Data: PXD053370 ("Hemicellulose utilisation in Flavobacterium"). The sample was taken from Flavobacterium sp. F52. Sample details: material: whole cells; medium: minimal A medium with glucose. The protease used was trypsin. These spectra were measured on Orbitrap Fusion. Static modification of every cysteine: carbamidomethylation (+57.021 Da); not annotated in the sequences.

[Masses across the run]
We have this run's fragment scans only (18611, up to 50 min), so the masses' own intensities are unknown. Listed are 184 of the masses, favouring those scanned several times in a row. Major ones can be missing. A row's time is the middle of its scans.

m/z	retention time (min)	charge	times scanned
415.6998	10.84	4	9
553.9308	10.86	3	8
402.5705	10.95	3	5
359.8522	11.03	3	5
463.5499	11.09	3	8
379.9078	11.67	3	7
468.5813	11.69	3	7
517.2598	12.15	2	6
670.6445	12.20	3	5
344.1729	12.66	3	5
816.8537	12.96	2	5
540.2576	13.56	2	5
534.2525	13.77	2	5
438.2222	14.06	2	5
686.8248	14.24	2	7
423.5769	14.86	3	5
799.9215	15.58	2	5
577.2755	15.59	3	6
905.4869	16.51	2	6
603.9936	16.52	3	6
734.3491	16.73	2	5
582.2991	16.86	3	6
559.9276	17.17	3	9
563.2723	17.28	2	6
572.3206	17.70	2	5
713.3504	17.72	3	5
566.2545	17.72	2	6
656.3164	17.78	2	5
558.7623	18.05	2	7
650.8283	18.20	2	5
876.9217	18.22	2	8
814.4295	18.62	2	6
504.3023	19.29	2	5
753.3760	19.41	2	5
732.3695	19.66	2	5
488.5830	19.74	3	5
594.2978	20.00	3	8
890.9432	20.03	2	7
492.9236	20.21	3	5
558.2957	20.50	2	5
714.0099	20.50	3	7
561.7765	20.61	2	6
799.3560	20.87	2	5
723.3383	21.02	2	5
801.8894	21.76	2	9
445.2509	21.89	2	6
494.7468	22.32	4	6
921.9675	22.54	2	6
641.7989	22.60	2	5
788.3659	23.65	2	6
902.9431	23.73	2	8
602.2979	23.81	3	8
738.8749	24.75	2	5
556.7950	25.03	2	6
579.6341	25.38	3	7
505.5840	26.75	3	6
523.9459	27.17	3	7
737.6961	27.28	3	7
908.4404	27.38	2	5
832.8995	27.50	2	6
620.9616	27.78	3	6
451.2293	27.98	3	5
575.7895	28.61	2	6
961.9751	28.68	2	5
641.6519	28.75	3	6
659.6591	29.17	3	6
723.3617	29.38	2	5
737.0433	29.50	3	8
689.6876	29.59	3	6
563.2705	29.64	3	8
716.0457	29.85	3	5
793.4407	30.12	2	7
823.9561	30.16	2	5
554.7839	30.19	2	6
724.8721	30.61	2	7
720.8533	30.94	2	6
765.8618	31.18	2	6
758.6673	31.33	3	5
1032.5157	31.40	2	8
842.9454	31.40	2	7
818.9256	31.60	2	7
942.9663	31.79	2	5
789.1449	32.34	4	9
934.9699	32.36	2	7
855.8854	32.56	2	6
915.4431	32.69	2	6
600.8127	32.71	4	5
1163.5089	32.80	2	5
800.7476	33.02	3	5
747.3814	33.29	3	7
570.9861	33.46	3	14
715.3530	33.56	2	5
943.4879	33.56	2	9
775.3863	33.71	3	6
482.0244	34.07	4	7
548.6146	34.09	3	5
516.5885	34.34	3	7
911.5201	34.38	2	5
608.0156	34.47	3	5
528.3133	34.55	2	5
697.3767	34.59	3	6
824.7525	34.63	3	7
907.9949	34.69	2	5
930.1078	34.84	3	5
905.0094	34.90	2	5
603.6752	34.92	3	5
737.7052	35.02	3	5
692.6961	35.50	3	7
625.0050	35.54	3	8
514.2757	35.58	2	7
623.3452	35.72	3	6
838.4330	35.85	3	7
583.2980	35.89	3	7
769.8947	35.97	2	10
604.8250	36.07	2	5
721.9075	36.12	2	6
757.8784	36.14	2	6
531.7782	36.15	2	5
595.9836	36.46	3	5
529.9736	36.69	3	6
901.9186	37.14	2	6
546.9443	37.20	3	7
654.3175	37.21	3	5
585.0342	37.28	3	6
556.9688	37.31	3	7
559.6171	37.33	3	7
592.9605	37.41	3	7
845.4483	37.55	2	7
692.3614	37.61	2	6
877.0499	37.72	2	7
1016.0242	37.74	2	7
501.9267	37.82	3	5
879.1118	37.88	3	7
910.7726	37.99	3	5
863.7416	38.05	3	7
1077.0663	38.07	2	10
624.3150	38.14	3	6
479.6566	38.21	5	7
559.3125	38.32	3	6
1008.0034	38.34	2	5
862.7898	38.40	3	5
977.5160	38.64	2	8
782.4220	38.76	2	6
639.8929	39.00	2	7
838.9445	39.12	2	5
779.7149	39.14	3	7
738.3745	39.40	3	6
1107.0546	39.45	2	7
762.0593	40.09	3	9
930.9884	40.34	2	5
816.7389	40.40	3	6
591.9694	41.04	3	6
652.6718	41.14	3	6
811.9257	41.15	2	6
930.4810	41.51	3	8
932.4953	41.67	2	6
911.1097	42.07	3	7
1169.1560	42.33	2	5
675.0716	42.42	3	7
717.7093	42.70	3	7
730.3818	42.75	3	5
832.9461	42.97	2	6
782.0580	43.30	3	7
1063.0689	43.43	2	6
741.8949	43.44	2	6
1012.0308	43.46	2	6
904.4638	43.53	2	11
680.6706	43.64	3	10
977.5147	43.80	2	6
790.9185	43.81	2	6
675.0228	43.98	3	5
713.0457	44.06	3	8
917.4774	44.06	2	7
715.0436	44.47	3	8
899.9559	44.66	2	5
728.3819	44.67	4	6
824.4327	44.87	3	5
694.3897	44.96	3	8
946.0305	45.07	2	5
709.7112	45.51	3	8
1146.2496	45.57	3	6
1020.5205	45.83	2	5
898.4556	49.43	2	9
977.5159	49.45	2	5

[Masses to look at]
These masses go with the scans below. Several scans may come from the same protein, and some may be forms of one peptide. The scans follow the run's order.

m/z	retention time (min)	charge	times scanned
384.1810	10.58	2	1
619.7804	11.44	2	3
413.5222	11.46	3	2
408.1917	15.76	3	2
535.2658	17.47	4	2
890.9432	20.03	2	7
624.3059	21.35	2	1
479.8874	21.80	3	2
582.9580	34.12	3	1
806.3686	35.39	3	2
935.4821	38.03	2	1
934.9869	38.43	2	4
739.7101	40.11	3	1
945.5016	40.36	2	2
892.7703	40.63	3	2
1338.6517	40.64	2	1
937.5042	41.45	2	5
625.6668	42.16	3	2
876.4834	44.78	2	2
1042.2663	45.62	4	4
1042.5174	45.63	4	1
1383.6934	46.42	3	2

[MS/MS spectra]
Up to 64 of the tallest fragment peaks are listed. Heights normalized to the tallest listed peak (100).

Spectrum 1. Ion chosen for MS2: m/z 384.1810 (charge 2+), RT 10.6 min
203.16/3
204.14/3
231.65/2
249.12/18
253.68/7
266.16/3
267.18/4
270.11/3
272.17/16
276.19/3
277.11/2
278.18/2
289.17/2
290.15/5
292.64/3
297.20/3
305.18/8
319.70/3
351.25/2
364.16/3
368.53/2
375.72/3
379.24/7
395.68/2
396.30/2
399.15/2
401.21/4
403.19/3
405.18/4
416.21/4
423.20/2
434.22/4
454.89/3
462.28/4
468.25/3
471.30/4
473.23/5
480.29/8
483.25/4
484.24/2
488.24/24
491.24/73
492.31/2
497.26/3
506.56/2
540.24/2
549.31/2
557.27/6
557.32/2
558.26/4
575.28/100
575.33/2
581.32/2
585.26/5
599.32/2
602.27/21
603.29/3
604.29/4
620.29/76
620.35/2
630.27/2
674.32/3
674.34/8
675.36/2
Possible identities: {"FEGETGK": 0.99}
Fragment assignments: y2 (204.14), a2 (249.12), b2 (277.11), y3 (305.18), y4-H2O (416.21), y4 (434.22), y5-H2O (473.23), y5 (491.24), y6-H2O (602.27), y6 (620.29)

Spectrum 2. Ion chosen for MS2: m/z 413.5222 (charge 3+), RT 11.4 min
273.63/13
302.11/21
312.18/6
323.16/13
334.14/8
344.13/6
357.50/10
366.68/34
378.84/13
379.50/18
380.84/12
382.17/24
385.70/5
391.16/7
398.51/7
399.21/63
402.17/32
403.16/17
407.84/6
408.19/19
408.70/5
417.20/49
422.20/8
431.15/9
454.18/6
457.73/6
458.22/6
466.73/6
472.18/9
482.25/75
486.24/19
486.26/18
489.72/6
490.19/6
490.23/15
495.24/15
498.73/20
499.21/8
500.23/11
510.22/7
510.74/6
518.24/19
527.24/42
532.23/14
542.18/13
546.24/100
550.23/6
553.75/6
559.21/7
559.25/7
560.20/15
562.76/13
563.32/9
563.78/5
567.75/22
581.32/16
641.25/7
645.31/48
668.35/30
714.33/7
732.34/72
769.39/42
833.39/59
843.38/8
Possible identities: {"NAGYTSVM(ox)SHR": 0.99}
Fragment assignments: y5 2+ (323.16), SVM(ox) internal (334.14), y6 2+ (366.68), y3 (399.21), y7-H2O 2+ (408.19), y7 2+ (417.20), y8-CH4SO 2+ (466.73), y4-CH4SO (482.25), y8-H2O 2+ (489.72), b5-NH3 (490.19), y9-CH4SO 2+ (495.24), y8 2+ (498.73), y9-H2O 2+ (518.24), y9 2+ (527.24), y4 (546.24), y10-H2O 2+ (553.75), y10 2+ (562.76), y5-CH4SO (581.32), y5 (645.31), y6-CH4SO (668.35), y6-H2O (714.33), y6 (732.34), y7-CH4SO (769.39), y7 (833.39)

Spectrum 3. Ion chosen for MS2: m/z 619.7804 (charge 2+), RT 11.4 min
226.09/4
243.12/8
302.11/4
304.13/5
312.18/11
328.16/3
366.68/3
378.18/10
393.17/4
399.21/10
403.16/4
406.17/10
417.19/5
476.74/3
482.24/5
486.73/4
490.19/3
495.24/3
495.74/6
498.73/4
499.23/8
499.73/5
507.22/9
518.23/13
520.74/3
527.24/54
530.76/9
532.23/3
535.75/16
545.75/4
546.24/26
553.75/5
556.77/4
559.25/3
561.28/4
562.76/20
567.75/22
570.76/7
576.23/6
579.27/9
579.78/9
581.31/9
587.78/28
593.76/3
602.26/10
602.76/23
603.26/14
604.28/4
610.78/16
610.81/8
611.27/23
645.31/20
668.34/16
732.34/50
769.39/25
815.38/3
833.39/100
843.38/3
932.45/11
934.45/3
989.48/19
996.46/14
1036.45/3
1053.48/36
Same neutral mass as scan 2, at another charge and at about the same time. Shared peaks include scan 2's y5, y6, y6 2+, y7, y7 2+, y8 2+, y9 2+ and y10 2+.
Possible identities: {"NAGYTSVM(ox)SHR": 0.99}
Fragment assignments: y2 (312.18), y6 2+ (366.68), AGYT internal (393.17), y3 (399.21), b4 (406.17), y7 2+ (417.19), y4-CH4SO (482.24), b5-NH3 (490.19), y9-CH4SO 2+ (495.24), y8 2+ (498.73), b5 (507.22), y9-H2O 2+ (518.23), y9 2+ (527.24), y10-CH4SO 2+ (530.76), y4 (546.24), y10-H2O 2+ (553.75), y10 2+ (562.76), b6-H2O (576.23), y5-CH4SO (581.31), prec-CH4SO 2+ (587.78), prec-H2O 2+ (610.78), prec-NH3 2+ (611.27), y5 (645.31), y6-CH4SO (668.34), y6 (732.34), y7-CH4SO (769.39), y7-H2O (815.38), y7 (833.39), y8-CH4SO (932.45), y9-CH4SO (989.48), y8 (996.46), y9-NH3 (1036.45), y9 (1053.48)

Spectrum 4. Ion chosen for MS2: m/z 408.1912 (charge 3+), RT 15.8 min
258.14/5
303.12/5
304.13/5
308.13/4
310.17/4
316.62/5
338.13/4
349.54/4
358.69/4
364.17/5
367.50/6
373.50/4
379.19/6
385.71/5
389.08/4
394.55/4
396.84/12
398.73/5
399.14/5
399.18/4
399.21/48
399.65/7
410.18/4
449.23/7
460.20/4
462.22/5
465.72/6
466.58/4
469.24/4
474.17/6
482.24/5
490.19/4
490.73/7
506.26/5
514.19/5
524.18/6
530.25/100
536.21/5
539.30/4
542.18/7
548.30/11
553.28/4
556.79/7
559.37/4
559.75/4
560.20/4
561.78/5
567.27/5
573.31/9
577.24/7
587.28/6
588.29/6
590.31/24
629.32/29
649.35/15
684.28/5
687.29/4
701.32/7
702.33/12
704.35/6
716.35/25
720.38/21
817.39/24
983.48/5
Compared with scan 2, the neutral mass is about 15.99 Da lighter. Shared peaks include scan 2's y3. Moved by the same mass, divided by the ion's charge: scan 2's y4 to 530.25, y5 to 629.32, y6 to 716.35, y7 to 817.39, y8 2+ to 490.73.
Possible identities: {"NAGYTSVMSHR": 0.99}
Fragment assignments: y3 (399.21), b5-NH3 (490.19), y8 2+ (490.73), y4 (530.25), y5 (629.32), y6 (716.35), y7 (817.39)

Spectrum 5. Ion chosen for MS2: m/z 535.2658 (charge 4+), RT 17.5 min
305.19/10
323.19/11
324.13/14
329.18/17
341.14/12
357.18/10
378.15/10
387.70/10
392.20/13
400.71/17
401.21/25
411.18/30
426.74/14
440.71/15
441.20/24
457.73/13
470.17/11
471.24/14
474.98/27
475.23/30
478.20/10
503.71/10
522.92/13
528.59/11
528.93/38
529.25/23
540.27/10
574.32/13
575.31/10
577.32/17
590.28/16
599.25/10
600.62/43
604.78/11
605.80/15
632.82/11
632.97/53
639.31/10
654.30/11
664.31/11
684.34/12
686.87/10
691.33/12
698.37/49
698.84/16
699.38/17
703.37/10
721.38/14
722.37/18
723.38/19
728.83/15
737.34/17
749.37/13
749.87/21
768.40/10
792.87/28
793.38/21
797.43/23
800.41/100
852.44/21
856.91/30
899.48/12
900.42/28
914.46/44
Possible identities: {"AAVPSGASTGEHEAVELRDGGK": 0.90}
Fragment assignments: y6 2+ (323.19), y7 2+ (387.70), y19 4+ (474.98), y19 4+ isotope (475.23), y15 3+ (528.93), y18 3+ (600.62), y11 2+ (605.80), y19 3+ (632.97), y13 2+ (698.84), y14 2+ (749.37), y14 2+ isotope (749.87), y15 2+ (792.87), y17 2+ (856.91), y18 2+ (900.42)

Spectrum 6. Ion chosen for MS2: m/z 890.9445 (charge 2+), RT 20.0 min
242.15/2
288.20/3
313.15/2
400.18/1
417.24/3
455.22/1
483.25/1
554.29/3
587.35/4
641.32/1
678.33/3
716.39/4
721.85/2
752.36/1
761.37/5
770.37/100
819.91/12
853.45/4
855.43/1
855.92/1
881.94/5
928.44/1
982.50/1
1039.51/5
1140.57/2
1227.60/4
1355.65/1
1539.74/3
Possible identities: {"AAVPSGASTGEHEAVELR": 0.99}
Fragment assignments: b3 (242.15), y2 (288.20), PSGA internal (313.15), PSGAS internal (400.18), y3 (417.24), b6 (483.25), b7 (554.29), y5 (587.35), b8 (641.32), y13 2+ (678.33), y6 (716.39), y14 2+ (721.85), y15-H2O 2+ (761.37), y15 2+ (770.37), y16 2+ (819.91), y7 (853.45), y17 2+ (855.43), y17 2+ isotope (855.92), prec-H2O 2+ (881.94), b11 (928.44), y8 (982.50), y9 (1039.51), y10 (1140.57), y11 (1227.60), y13 (1355.65), y15 (1539.74)

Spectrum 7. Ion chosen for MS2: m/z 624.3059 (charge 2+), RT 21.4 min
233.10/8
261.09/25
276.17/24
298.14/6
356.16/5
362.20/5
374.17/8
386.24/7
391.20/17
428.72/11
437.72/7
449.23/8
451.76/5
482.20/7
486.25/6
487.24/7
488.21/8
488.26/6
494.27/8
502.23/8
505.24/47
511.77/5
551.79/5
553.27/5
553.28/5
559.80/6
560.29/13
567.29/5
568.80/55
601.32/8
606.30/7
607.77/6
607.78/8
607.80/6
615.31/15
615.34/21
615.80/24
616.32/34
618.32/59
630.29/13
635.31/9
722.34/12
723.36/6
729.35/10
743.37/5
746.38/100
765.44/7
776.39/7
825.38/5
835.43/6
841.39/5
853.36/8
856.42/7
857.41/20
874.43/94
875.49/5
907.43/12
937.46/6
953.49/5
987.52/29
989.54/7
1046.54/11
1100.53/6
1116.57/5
Possible identities: {"MEIQQINDTR": 0.99}
Fragment assignments: a2 (233.10), b2 (261.09), y2 (276.17), b3-H2O (356.16), b3 (374.17), y3 (391.20), y7-H2O 2+ (428.72), y7 2+ (437.72), y4-NH3 (488.21), y8 2+ (494.27), b4 (502.23), y4 (505.24), prec-H2O 2+ (615.31), prec-NH3 2+ (615.80), y5 (618.32), b5 (630.29), y6-NH3 (729.35), b6 (743.37), y6 (746.38), y7-H2O (856.42), b7 (857.41), y7 (874.43), y8 (987.52), y9 (1116.57)
Apparently also in the isolation window: KGEVISWSSAGK/2 at m/z 624.83, with y4 (362.20), y5 (449.23), y6 (635.31), y7 (722.34), y8 (835.43)

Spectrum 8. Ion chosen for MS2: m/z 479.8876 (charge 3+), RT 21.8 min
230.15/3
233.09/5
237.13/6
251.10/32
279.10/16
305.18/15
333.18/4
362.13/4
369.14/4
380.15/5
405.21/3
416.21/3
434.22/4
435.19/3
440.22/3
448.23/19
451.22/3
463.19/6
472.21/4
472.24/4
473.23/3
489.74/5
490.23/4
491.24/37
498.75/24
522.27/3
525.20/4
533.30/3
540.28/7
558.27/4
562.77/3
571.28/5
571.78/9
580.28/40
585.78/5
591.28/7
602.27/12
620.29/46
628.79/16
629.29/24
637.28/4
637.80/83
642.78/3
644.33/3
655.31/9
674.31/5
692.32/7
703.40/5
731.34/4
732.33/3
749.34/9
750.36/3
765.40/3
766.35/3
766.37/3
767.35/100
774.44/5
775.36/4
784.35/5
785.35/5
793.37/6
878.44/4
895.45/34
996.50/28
Relative to scan 1, this peptide measures about 670.29 Da heavier. The peaks in common include that scan's y3, y4, y5 and y6.
Possible identities: {"YDYTKFEGETGK": 0.99}
Fragment assignments: a2 (251.10), b2 (279.10), y3 (305.18), DYT-H2O internal (362.13), DYT internal (380.15), KFE internal (405.21), y4-H2O (416.21), y4 (434.22), y8 2+ (448.23), y5-H2O (473.23), y9-H2O 2+ (489.74), y5 (491.24), y9 2+ (498.75), b4-H2O (525.20), YTKF internal (540.28), y10-H2O 2+ (571.28), y10-NH3 2+ (571.78), y10 2+ (580.28), y6-H2O (602.27), y6 (620.29), y11-H2O 2+ (628.79), y11-H2O 2+ isotope (629.29), y11 2+ (637.80), y7-H2O (749.34), y7 (767.35), y8 (895.45), y9 (996.50)

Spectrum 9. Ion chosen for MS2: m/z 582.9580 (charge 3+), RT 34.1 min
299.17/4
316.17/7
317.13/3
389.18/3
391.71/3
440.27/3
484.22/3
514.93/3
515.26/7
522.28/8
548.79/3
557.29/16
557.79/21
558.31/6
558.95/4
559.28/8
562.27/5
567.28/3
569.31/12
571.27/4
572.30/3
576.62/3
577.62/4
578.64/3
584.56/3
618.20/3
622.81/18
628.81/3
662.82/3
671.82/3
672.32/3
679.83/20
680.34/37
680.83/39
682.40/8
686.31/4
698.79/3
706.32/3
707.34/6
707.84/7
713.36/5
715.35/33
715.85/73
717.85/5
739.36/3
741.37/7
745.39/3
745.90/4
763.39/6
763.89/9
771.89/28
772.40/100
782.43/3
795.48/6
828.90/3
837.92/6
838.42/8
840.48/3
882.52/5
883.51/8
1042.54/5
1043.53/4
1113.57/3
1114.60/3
Possible identities: unidentified
Several fragments fit a peptide of similar m/z: AMLANMACSLIEHKR/3 at m/z 582.29, with b3 (316.17), y4 (569.31), y5 (682.40), y6 (795.48), y7 (882.52), y8 (1042.54)

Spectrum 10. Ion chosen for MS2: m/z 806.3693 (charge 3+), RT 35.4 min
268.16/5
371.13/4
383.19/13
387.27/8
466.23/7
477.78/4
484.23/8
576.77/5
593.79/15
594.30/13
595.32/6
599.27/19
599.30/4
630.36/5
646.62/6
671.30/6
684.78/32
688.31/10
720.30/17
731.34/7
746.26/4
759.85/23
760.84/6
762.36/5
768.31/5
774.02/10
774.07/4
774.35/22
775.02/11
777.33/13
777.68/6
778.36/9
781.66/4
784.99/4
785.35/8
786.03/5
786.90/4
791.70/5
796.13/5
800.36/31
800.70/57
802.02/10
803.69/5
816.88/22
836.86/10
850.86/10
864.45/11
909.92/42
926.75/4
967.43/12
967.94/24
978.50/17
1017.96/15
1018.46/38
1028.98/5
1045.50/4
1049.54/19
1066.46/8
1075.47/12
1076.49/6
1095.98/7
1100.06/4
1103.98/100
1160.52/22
Possible identities: unidentified

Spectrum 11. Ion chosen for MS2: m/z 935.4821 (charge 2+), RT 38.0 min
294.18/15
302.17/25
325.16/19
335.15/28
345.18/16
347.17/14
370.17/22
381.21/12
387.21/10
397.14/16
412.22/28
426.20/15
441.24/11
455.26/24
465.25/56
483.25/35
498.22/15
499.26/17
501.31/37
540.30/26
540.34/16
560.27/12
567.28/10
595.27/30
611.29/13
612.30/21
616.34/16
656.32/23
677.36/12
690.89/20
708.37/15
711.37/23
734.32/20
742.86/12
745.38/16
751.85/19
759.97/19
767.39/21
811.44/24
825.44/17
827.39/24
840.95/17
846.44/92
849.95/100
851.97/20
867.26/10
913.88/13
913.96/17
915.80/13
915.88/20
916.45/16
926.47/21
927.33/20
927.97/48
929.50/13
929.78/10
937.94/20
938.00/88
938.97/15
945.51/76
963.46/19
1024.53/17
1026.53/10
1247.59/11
Possible identities: {"GNPTIEVDVVTEN(deam)GVLGR": 0.99}
Fragment assignments: b4 (370.17), PTIE internal (441.24), a5 (455.26), b5-H2O (465.25), b5 (483.25), y5 (501.31), b6-NH3 (595.27), b6 (612.30), y6 (616.34), b7 (711.37), y7 (745.38), y16-H2O 2+ (840.95), y8 (846.44), y16 2+ (849.95), prec-H2O 2+ (926.47), y9 (945.51), b10 (1024.53)

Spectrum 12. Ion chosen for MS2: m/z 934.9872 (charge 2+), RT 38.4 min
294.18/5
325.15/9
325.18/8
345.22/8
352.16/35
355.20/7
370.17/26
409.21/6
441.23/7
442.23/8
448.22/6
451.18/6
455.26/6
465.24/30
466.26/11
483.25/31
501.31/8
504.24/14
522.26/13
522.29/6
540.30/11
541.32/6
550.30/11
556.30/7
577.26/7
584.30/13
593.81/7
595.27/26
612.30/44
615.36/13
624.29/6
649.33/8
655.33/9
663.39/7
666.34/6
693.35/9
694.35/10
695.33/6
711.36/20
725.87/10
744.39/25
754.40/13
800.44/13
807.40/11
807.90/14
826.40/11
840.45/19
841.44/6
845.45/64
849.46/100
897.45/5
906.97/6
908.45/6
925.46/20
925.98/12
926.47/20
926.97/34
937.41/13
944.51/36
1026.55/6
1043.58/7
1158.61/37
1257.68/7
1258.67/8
Compared with scan 11, this peptide measures about 0.99 Da lighter. The peaks in common include scan 11's b4, b5, b6, b7 and y5. Shifted by that mass, divided by the ion's charge: that scan's y6 to 615.36, y7 to 744.39, y8 to 845.45, y9 to 944.51, y16 2+ to 849.46.
Possible identities: {"GNPTIEVDVVTENGVLGR": 0.99}
Fragment assignments: y3 (345.22), b4-H2O (352.16), b4 (370.17), PTIE internal (441.23), b5-H2O (465.24), b5 (483.25), y5 (501.31), y10 2+ (522.29), PTIEV internal (540.30), a6 (584.30), b6-NH3 (595.27), b6 (612.30), y6 (615.36), PTIEVD internal (655.33), b7-H2O (693.35), b7 (711.36), y7 (744.39), b8 (826.40), y16-H2O 2+ (840.45), y8 (845.45), y16 2+ (849.46), b9 (925.46), prec-H2O 2+ (925.98), prec-NH3 2+ (926.47), prec-NH3 2+ isotope (926.97), y9 (944.51), y10-NH3 (1026.55), y10 (1043.58), y11 (1158.61), y12 (1257.68)

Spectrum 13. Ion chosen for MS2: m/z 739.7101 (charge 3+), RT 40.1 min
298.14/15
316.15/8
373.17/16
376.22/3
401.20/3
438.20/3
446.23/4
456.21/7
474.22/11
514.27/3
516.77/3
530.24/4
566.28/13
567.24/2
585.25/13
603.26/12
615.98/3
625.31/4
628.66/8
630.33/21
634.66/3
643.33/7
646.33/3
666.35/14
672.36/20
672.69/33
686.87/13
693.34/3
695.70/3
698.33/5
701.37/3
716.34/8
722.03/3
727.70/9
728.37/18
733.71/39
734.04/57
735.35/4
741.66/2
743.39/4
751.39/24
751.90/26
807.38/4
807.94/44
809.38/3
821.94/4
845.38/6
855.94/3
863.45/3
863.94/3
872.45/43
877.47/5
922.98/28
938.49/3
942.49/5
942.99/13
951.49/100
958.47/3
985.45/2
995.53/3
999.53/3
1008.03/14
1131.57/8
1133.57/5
Possible identities: {"DSLGTELEIKPGAVNWMTAGK": 0.99}
Fragment assignments: b3-H2O (298.14), b3 (316.15), b4 (373.17), y4 (376.22), LGTE internal (401.20), b5-H2O (456.21), b5 (474.22), y11 2+ (566.28), b6-H2O (585.25), b6 (603.26), y12 2+ (630.33), y18 3+ (634.66), y19 3+ (672.36), y19 3+ isotope (672.69), y13 2+ (686.87), b7-H2O (698.33), y20 3+ (701.37), b7 (716.34), prec-H2O 3+ (733.71), prec-NH3 3+ (734.04), y14 2+ (751.39), y14 2+ isotope (751.90), y7 (807.38), y15 2+ (807.94), b8 (845.38), b16 2+ (855.94), y16-H2O 2+ (863.45), y16-NH3 2+ (863.94), y16 2+ (872.45), y17 2+ (922.98), y18-H2O 2+ (942.49), y18 2+ (951.49), b9 (958.47), y19 2+ (1008.03), y11 (1131.57)

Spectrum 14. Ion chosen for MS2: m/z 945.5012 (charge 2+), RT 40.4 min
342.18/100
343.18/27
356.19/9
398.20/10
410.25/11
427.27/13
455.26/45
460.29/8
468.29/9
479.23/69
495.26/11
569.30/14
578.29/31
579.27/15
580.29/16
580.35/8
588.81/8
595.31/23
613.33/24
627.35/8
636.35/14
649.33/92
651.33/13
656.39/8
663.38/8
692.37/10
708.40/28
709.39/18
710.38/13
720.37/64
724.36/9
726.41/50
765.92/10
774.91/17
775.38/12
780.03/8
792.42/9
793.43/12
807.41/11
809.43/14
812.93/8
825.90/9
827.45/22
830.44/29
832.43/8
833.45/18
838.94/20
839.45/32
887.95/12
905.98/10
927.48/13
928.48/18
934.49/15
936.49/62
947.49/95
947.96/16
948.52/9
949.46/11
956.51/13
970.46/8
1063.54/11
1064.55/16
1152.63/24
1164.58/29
Possible identities: {"VNQIGTLTETIAAVNM(ox)AK": 0.99}
Fragment assignments: b3 (342.18), NQI internal (356.19), a4 (427.27), b4 (455.26), y4 (479.23), b5-NH3 (495.26), y5 (578.29), b6-H2O (595.31), b6 (613.33), y6 (649.33), b7-H2O (708.40), b7-NH3 (709.39), y7 (720.37), b7 (726.41), y15 2+ (774.91), b8 (827.45), y16-NH3 2+ (830.44), y8 (833.45), y16 2+ (838.94), y16 2+ isotope (839.45), y9 (934.49), prec-H2O 2+ (936.49), b9 (956.51), y10 (1063.54), b11-H2O (1152.63), y11 (1164.58)

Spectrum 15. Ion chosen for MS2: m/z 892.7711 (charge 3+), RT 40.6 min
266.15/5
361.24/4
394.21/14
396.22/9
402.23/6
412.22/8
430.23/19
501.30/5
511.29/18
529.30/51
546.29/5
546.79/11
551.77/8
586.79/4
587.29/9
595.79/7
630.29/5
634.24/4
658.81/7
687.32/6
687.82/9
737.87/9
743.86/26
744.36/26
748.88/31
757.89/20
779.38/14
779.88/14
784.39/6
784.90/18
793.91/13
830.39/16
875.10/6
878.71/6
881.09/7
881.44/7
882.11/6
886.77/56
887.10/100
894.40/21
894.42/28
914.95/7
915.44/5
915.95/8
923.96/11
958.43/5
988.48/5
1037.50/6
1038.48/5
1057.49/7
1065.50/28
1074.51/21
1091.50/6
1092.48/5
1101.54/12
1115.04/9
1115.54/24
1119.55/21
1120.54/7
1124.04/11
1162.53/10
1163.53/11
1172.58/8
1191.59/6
Possible identities: {"GLSTAVGDEGGFAPNLAGGTEDALDTIK": 0.90}
Fragment assignments: y3 (361.24), APNL internal (396.22), a5 (402.23), b5-H2O (412.22), b5 (430.23), a6 (501.30), b6-H2O (511.29), b6 (529.30), y11-NH3 2+ (551.77), y12-H2O 2+ (586.79), y12-NH3 2+ (587.29), y12 2+ (595.79), y15-H2O 2+ (748.88), y15 2+ (757.89), y16-H2O 2+ (784.39), y16-NH3 2+ (784.90), b9 (830.39), prec-H2O 3+ (886.77), prec-NH3 3+ (887.10), y19-H2O 2+ (914.95), y19-NH3 2+ (915.44), y19-NH3 2+ isotope (915.95), y19 2+ (923.96), y20 2+ (988.48), y21-NH3 2+ (1037.50), y22-H2O 2+ (1065.50), y22 2+ (1074.51), b12 (1091.50), y11-H2O (1101.54), y23-H2O 2+ (1115.04), y23-NH3 2+ (1115.54), y11 (1119.55), y23 2+ (1124.04), b13 (1162.53), b13 isotope (1163.53), y12-H2O (1172.58)

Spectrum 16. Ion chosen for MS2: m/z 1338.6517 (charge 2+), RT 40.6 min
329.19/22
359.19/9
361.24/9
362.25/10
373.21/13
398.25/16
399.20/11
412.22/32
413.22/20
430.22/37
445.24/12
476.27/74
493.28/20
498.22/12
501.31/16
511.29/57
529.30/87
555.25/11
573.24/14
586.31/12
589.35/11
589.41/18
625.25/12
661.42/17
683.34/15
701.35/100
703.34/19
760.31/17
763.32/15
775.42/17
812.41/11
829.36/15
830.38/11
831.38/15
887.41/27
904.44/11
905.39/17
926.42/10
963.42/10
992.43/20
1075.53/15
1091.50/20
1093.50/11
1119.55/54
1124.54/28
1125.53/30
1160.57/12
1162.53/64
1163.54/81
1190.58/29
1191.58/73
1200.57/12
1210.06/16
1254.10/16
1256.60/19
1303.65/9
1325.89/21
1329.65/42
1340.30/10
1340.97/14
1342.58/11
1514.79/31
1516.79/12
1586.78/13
The same neutral mass as scan 15, in a different charge state and at about the same time. The peaks in common include scan 15's b6, b9, b12, b13, y3 and y11.
Possible identities: {"GLSTAVGDEGGFAPNLAGGTEDALDTIK": 0.99}
Fragment assignments: b4 (359.19), y3 (361.24), b5-H2O (412.22), y4 (476.27), b6-H2O (511.29), b6 (529.30), b7 (586.31), y5 (589.35), b8-H2O (683.34), b8 (701.35), y7 (775.42), b9 (830.38), b10 (887.41), b11-H2O (926.42), b12 (1091.50), y11 (1119.55), b13 (1162.53), b13 isotope (1163.54), y12 (1190.58), y13 (1303.65), prec-H2O 2+ (1329.65), y15 (1514.79)

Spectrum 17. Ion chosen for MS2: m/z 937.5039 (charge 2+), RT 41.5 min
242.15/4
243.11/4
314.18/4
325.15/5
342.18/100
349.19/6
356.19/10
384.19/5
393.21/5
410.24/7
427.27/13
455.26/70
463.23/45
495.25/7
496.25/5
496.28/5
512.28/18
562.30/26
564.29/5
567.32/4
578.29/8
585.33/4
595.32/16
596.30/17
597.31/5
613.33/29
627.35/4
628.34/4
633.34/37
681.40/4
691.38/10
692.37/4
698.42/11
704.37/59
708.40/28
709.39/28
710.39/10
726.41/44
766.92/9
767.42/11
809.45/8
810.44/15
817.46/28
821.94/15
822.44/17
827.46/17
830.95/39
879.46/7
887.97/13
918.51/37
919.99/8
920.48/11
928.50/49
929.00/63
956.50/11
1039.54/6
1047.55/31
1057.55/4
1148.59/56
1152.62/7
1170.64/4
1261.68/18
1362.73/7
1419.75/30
Against scan 14, the neutral mass is about 15.99 Da lighter. Shared peaks include that scan's b3, b4, b6, b7, b8 and b9. Shifted by that mass: scan 14's y4 to 463.23, y5 to 562.30, y6 to 633.34, y7 to 704.37, y8 to 817.46.
Possible identities: {"VNQIGTLTETIAAVNMAK": 0.99}
Fragment assignments: QI internal (242.15), NQ internal (243.11), a3 (314.18), b3-NH3 (325.15), b3 (342.18), y3 (349.19), NQI internal (356.19), a4 (427.27), b4 (455.26), y4 (463.23), b5-NH3 (495.25), b5 (512.28), y5 (562.30), a6 (585.33), b6-H2O (595.32), b6-NH3 (596.30), b6 (613.33), y6 (633.34), a7 (698.42), y7 (704.37), b7-H2O (708.40), b7-NH3 (709.39), b7 (726.41), y15 2+ (766.92), y15 2+ isotope (767.42), b8-H2O (809.45), b8-NH3 (810.44), y8 (817.46), y16-H2O 2+ (821.94), y16-NH3 2+ (822.44), b8 (827.46), y16 2+ (830.95), y17-NH3 2+ (879.46), y17 2+ (887.97), y9 (918.51), prec-H2O 2+ (928.50), prec-NH3 2+ (929.00), b9 (956.50), b10-H2O (1039.54), y10 (1047.55), b10 (1057.55), y11 (1148.59), b11-H2O (1152.62), b11 (1170.64), y12 (1261.68), y13 (1362.73), y14 (1419.75)

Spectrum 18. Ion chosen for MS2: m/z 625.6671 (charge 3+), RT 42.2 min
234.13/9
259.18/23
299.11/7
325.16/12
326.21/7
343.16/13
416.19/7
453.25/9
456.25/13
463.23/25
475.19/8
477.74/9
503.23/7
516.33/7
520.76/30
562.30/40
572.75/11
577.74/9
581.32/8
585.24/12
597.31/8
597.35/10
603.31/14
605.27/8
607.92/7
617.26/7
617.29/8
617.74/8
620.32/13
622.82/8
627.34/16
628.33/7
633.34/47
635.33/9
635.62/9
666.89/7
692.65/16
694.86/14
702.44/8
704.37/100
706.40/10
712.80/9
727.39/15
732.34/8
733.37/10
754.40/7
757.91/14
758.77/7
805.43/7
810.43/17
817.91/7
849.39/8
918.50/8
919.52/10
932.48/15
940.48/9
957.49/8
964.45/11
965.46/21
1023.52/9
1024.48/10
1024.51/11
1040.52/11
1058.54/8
Against scan 17, this peptide measures about 0.99 Da heavier. Shared peaks include that scan's y4, y5, y6, y7 and y9. Shifted by that mass: scan 17's b3 to 343.16, b9 to 957.49, b10 to 1058.54.
Possible identities: {"VN(deam)QIGTLTETIAAVNMAK": 0.85, "VNQ(deam)IGTLTETIAAVNMAK": 0.10}
Positional isomers that this scan does not fully resolve.
Fragment assignments (first sequence): b3 (343.16), AVNM internal (416.19), y4 (463.23), y5 (562.30), y6 (633.34), y7 (704.37), y15-H2O 2+ (757.91), b8-H2O (810.43), y9 (918.50), b9 (957.49), b10-H2O (1040.52), b10 (1058.54)

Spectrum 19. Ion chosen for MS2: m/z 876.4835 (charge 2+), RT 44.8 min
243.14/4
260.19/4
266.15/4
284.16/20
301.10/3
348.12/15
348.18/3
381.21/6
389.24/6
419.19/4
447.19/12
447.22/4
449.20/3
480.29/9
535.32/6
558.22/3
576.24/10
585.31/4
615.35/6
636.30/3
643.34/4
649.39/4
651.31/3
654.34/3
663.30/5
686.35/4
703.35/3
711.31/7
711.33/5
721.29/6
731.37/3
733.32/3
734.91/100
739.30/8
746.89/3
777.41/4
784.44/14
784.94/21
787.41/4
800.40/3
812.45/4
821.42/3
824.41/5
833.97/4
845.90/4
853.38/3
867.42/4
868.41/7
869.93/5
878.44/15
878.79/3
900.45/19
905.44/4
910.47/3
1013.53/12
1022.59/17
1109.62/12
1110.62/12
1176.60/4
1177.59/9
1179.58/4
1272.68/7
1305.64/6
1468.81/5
Possible identities: {"SPVPVYSPLYFIEIK": 0.99}
Fragment assignments: b3-H2O (266.15), b3 (284.16), b4 (381.21), y3 (389.24), PVYS internal (447.22), b5 (480.29), a6 (615.35), b6 (643.34), y5 (649.39), y12 2+ (734.91), y13 2+ (784.44), y13 2+ isotope (784.94), y6 (812.45), y8 (1022.59), y9 (1109.62), y9 isotope (1110.62), y10 (1272.68), y12 (1468.81)
Apparently also in the isolation window: TDMVEYIDSYFLQK/2 at m/z 876.41, with b3 (348.12), b4 (447.19), y4 (535.32), b5 (576.24), b6 (739.30), y7 (900.45), y8 (1013.53), y10 (1305.64)

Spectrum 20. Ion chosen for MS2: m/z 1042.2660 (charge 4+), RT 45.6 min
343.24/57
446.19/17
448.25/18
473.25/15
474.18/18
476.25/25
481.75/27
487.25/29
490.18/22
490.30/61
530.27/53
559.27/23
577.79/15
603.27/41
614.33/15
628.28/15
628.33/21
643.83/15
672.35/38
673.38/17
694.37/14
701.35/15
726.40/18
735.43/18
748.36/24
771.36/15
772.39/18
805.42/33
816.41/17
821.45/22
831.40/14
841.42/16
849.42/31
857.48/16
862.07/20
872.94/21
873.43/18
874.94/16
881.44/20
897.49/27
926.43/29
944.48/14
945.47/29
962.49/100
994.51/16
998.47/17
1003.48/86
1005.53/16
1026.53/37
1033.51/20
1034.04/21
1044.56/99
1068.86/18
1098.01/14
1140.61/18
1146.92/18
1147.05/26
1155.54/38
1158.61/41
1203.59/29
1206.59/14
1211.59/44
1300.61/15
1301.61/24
Possible identities: {"YVGGVSANTLPVPMMNIIN(deam)GGSHSDAPIAFQEFM(ox)IFPVK": 0.75, "YVGGVSANTLPVPMMNIINGGSHSDAPIAFQ(deam)EFM(ox)IFPVK": 0.10}
Positional isomers that this scan does not fully resolve.
Fragment assignments (first sequence): y3 (343.24), a5 (448.25), PMMN internal (474.18), b5 (476.25), y4 (490.30), b8 (748.36), b9-H2O (831.40), b9 (849.42), y7 (897.49), b10-H2O (944.48), b10-NH3 (945.47), b10 (962.49), y27 3+ (1003.48), y8 (1026.53), y29 3+ (1068.86), b12-H2O (1140.61), b23-H2O 2+ (1147.05), b12 (1158.61), y22 2+ (1211.59)

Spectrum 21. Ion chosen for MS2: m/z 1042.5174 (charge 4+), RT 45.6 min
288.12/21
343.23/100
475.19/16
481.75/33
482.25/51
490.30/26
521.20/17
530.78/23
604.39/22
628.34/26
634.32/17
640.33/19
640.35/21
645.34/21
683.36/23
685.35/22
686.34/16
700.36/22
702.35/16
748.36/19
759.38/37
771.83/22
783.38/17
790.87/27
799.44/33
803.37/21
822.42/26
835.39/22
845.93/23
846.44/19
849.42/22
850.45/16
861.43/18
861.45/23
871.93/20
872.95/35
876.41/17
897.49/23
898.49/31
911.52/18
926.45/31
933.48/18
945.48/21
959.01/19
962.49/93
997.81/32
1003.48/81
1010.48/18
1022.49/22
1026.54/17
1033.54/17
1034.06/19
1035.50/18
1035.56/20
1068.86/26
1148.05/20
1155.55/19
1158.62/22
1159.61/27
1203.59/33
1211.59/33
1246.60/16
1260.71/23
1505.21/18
Possible identities: {"YVGGVSANTLPVPMMNIIN(deam)GGSHSDAPIAFQEFM(ox)IFPVK at M+1": 0.80, "YVGGVSANTLPVPMMNIINGGSHSDAPIAFQEFM(ox)IFPVK at M+2": 0.05}
Deamidation and a 13C precursor both add about 1 Da.
Fragment assignments (first sequence): y3 (343.23), y4 (490.30), b7 (634.32), PMMNII internal (700.36), b8 (748.36), b9 (849.42), y7 (897.49), y7 isotope (898.49), b10-NH3 (945.48), b10 (962.49), y27 3+ (1003.48), y8 (1026.54), y29 3+ (1068.86), b12 (1158.62), y22 2+ (1211.59)

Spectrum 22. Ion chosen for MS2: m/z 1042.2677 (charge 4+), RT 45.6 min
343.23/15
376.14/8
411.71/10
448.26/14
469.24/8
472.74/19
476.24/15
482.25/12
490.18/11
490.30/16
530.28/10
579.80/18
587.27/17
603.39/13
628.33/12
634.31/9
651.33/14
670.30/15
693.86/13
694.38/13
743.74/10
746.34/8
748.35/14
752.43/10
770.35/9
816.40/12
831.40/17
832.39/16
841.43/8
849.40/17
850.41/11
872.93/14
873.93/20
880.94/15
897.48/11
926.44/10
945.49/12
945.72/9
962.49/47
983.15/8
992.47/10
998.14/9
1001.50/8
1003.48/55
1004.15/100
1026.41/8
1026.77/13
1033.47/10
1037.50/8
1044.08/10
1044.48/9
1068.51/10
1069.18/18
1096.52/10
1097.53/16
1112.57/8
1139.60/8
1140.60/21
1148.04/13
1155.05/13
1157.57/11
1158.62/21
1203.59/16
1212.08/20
Possible identities: {"YVGGVSANTLPVPMMNIIN(deam)GGSHSDAPIAFQEFM(ox)IFPVK": 0.80, "YVGGVSANTLPVPMMNIINGGSHSDAPIAFQEFM(ox)IFPVK at M+1": 0.05}
Deamidation and a 13C precursor both add about 1 Da.
Fragment assignments (first sequence): y3 (343.23), a5 (448.26), b5 (476.24), y4 (490.30), PMMNI internal (587.27), y5 (603.39), b7 (634.31), y10 2+ (651.33), PVPMMN internal (670.30), b8 (748.35), b9-H2O (831.40), b9-NH3 (832.39), b9 (849.40), y7 (897.48), b10-NH3 (945.49), b10 (962.49), y38 4+ (1001.50), y27 3+ (1003.48), y20 2+ (1097.53), b12-H2O (1140.60), y21 2+ (1155.05), b12 (1158.62)

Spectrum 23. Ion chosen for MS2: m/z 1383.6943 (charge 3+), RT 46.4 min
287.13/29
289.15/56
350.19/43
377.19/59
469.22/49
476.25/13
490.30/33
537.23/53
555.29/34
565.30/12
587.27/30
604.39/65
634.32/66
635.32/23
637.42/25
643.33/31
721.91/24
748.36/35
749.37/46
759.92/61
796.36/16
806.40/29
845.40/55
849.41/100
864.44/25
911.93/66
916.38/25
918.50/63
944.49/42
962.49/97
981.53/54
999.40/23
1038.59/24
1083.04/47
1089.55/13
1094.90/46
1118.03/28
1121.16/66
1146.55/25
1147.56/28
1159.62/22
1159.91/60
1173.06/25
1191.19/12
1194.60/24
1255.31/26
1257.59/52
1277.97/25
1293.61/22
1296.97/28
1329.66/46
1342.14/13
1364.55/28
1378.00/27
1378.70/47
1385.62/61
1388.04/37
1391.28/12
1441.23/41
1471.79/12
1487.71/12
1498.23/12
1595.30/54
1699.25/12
Possible identities: {"YVGGVSANTLPVPMMNIINGGSHSDAPIAFQEFMIFPVK": 0.90}
Fragment assignments: ANT internal (287.13), b4 (377.19), b5 (476.25), y4 (490.30), b7 (634.32), y10 2+ (643.33), b8 (748.36), b9 (849.41), b10-H2O (944.49), b10 (962.49), y20 2+ (1089.55), y21 2+ (1146.55), y22-NH3 2+ (1194.60), prec-NH3 3+ (1378.00), y27-NH3 2+ (1487.71)

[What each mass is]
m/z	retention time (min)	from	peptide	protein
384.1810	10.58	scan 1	FEGETGK	eno
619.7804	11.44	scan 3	NAGYTSVM(ox)SHR	eno
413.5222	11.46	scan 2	NAGYTSVM(ox)SHR	eno
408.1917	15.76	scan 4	NAGYTSVMSHR	eno
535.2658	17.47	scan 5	AAVPSGASTGEHEAVELRDGGK	eno
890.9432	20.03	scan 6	AAVPSGASTGEHEAVELR	eno
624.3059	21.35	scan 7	MEIQQINDTR	-
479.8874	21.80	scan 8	YDYTKFEGETGK	eno
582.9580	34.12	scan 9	unknown	-
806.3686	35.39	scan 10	unknown	-
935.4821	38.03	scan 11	GNPTIEVDVVTEN(deam)GVLGR	eno
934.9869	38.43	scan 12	GNPTIEVDVVTENGVLGR	eno
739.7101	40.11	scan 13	DSLGTELEIKPGAVNWMTAGK	Quercetin 2,3-dioxygenase (A0AAC9D667)
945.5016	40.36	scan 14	VNQIGTLTETIAAVNM(ox)AK	eno
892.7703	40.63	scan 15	GLSTAVGDEGGFAPNLAGGTEDALDTIK	eno
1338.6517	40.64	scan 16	GLSTAVGDEGGFAPNLAGGTEDALDTIK	eno
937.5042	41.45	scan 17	VNQIGTLTETIAAVNMAK	eno
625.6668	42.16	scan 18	VN(deam)QIGTLTETIAAVNMAK (site uncertain)	eno
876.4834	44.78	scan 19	SPVPVYSPLYFIEIK	Quercetin 2,3-dioxygenase (A0AAC9D667)
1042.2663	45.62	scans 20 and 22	YVGGVSANTLPVPMMNIIN(deam)GGSHSDAPIAFQEFM(ox)IFPVK (uncertain)	eno
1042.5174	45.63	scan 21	YVGGVSANTLPVPMMNIIN(deam)GGSHSDAPIAFQEFM(ox)IFPVK at M+1 (uncertain)	eno
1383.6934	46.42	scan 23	YVGGVSANTLPVPMMNIINGGSHSDAPIAFQEFMIFPVK	eno

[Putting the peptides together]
- Scans 1, 2, 3, 4, 5, 6, 8, 11, 12, 14, 15, 16, 17, 18, 20, 21, 22 and 23: 9 peptides of Enolase (eno, A0A1G5J9T9, Flavobacterium anhuiense). These scans cover residues 17-56, 132-170, 196-223, 254-265 and 342-370 of its 430 residues.
- Scans 13 and 19: 2 peptides of Quercetin 2,3-dioxygenase (yhhW_2, A0AAC9D667, Flavobacterium anhuiense). These scans cover residues 77-97 and 166-180 of its 293 residues.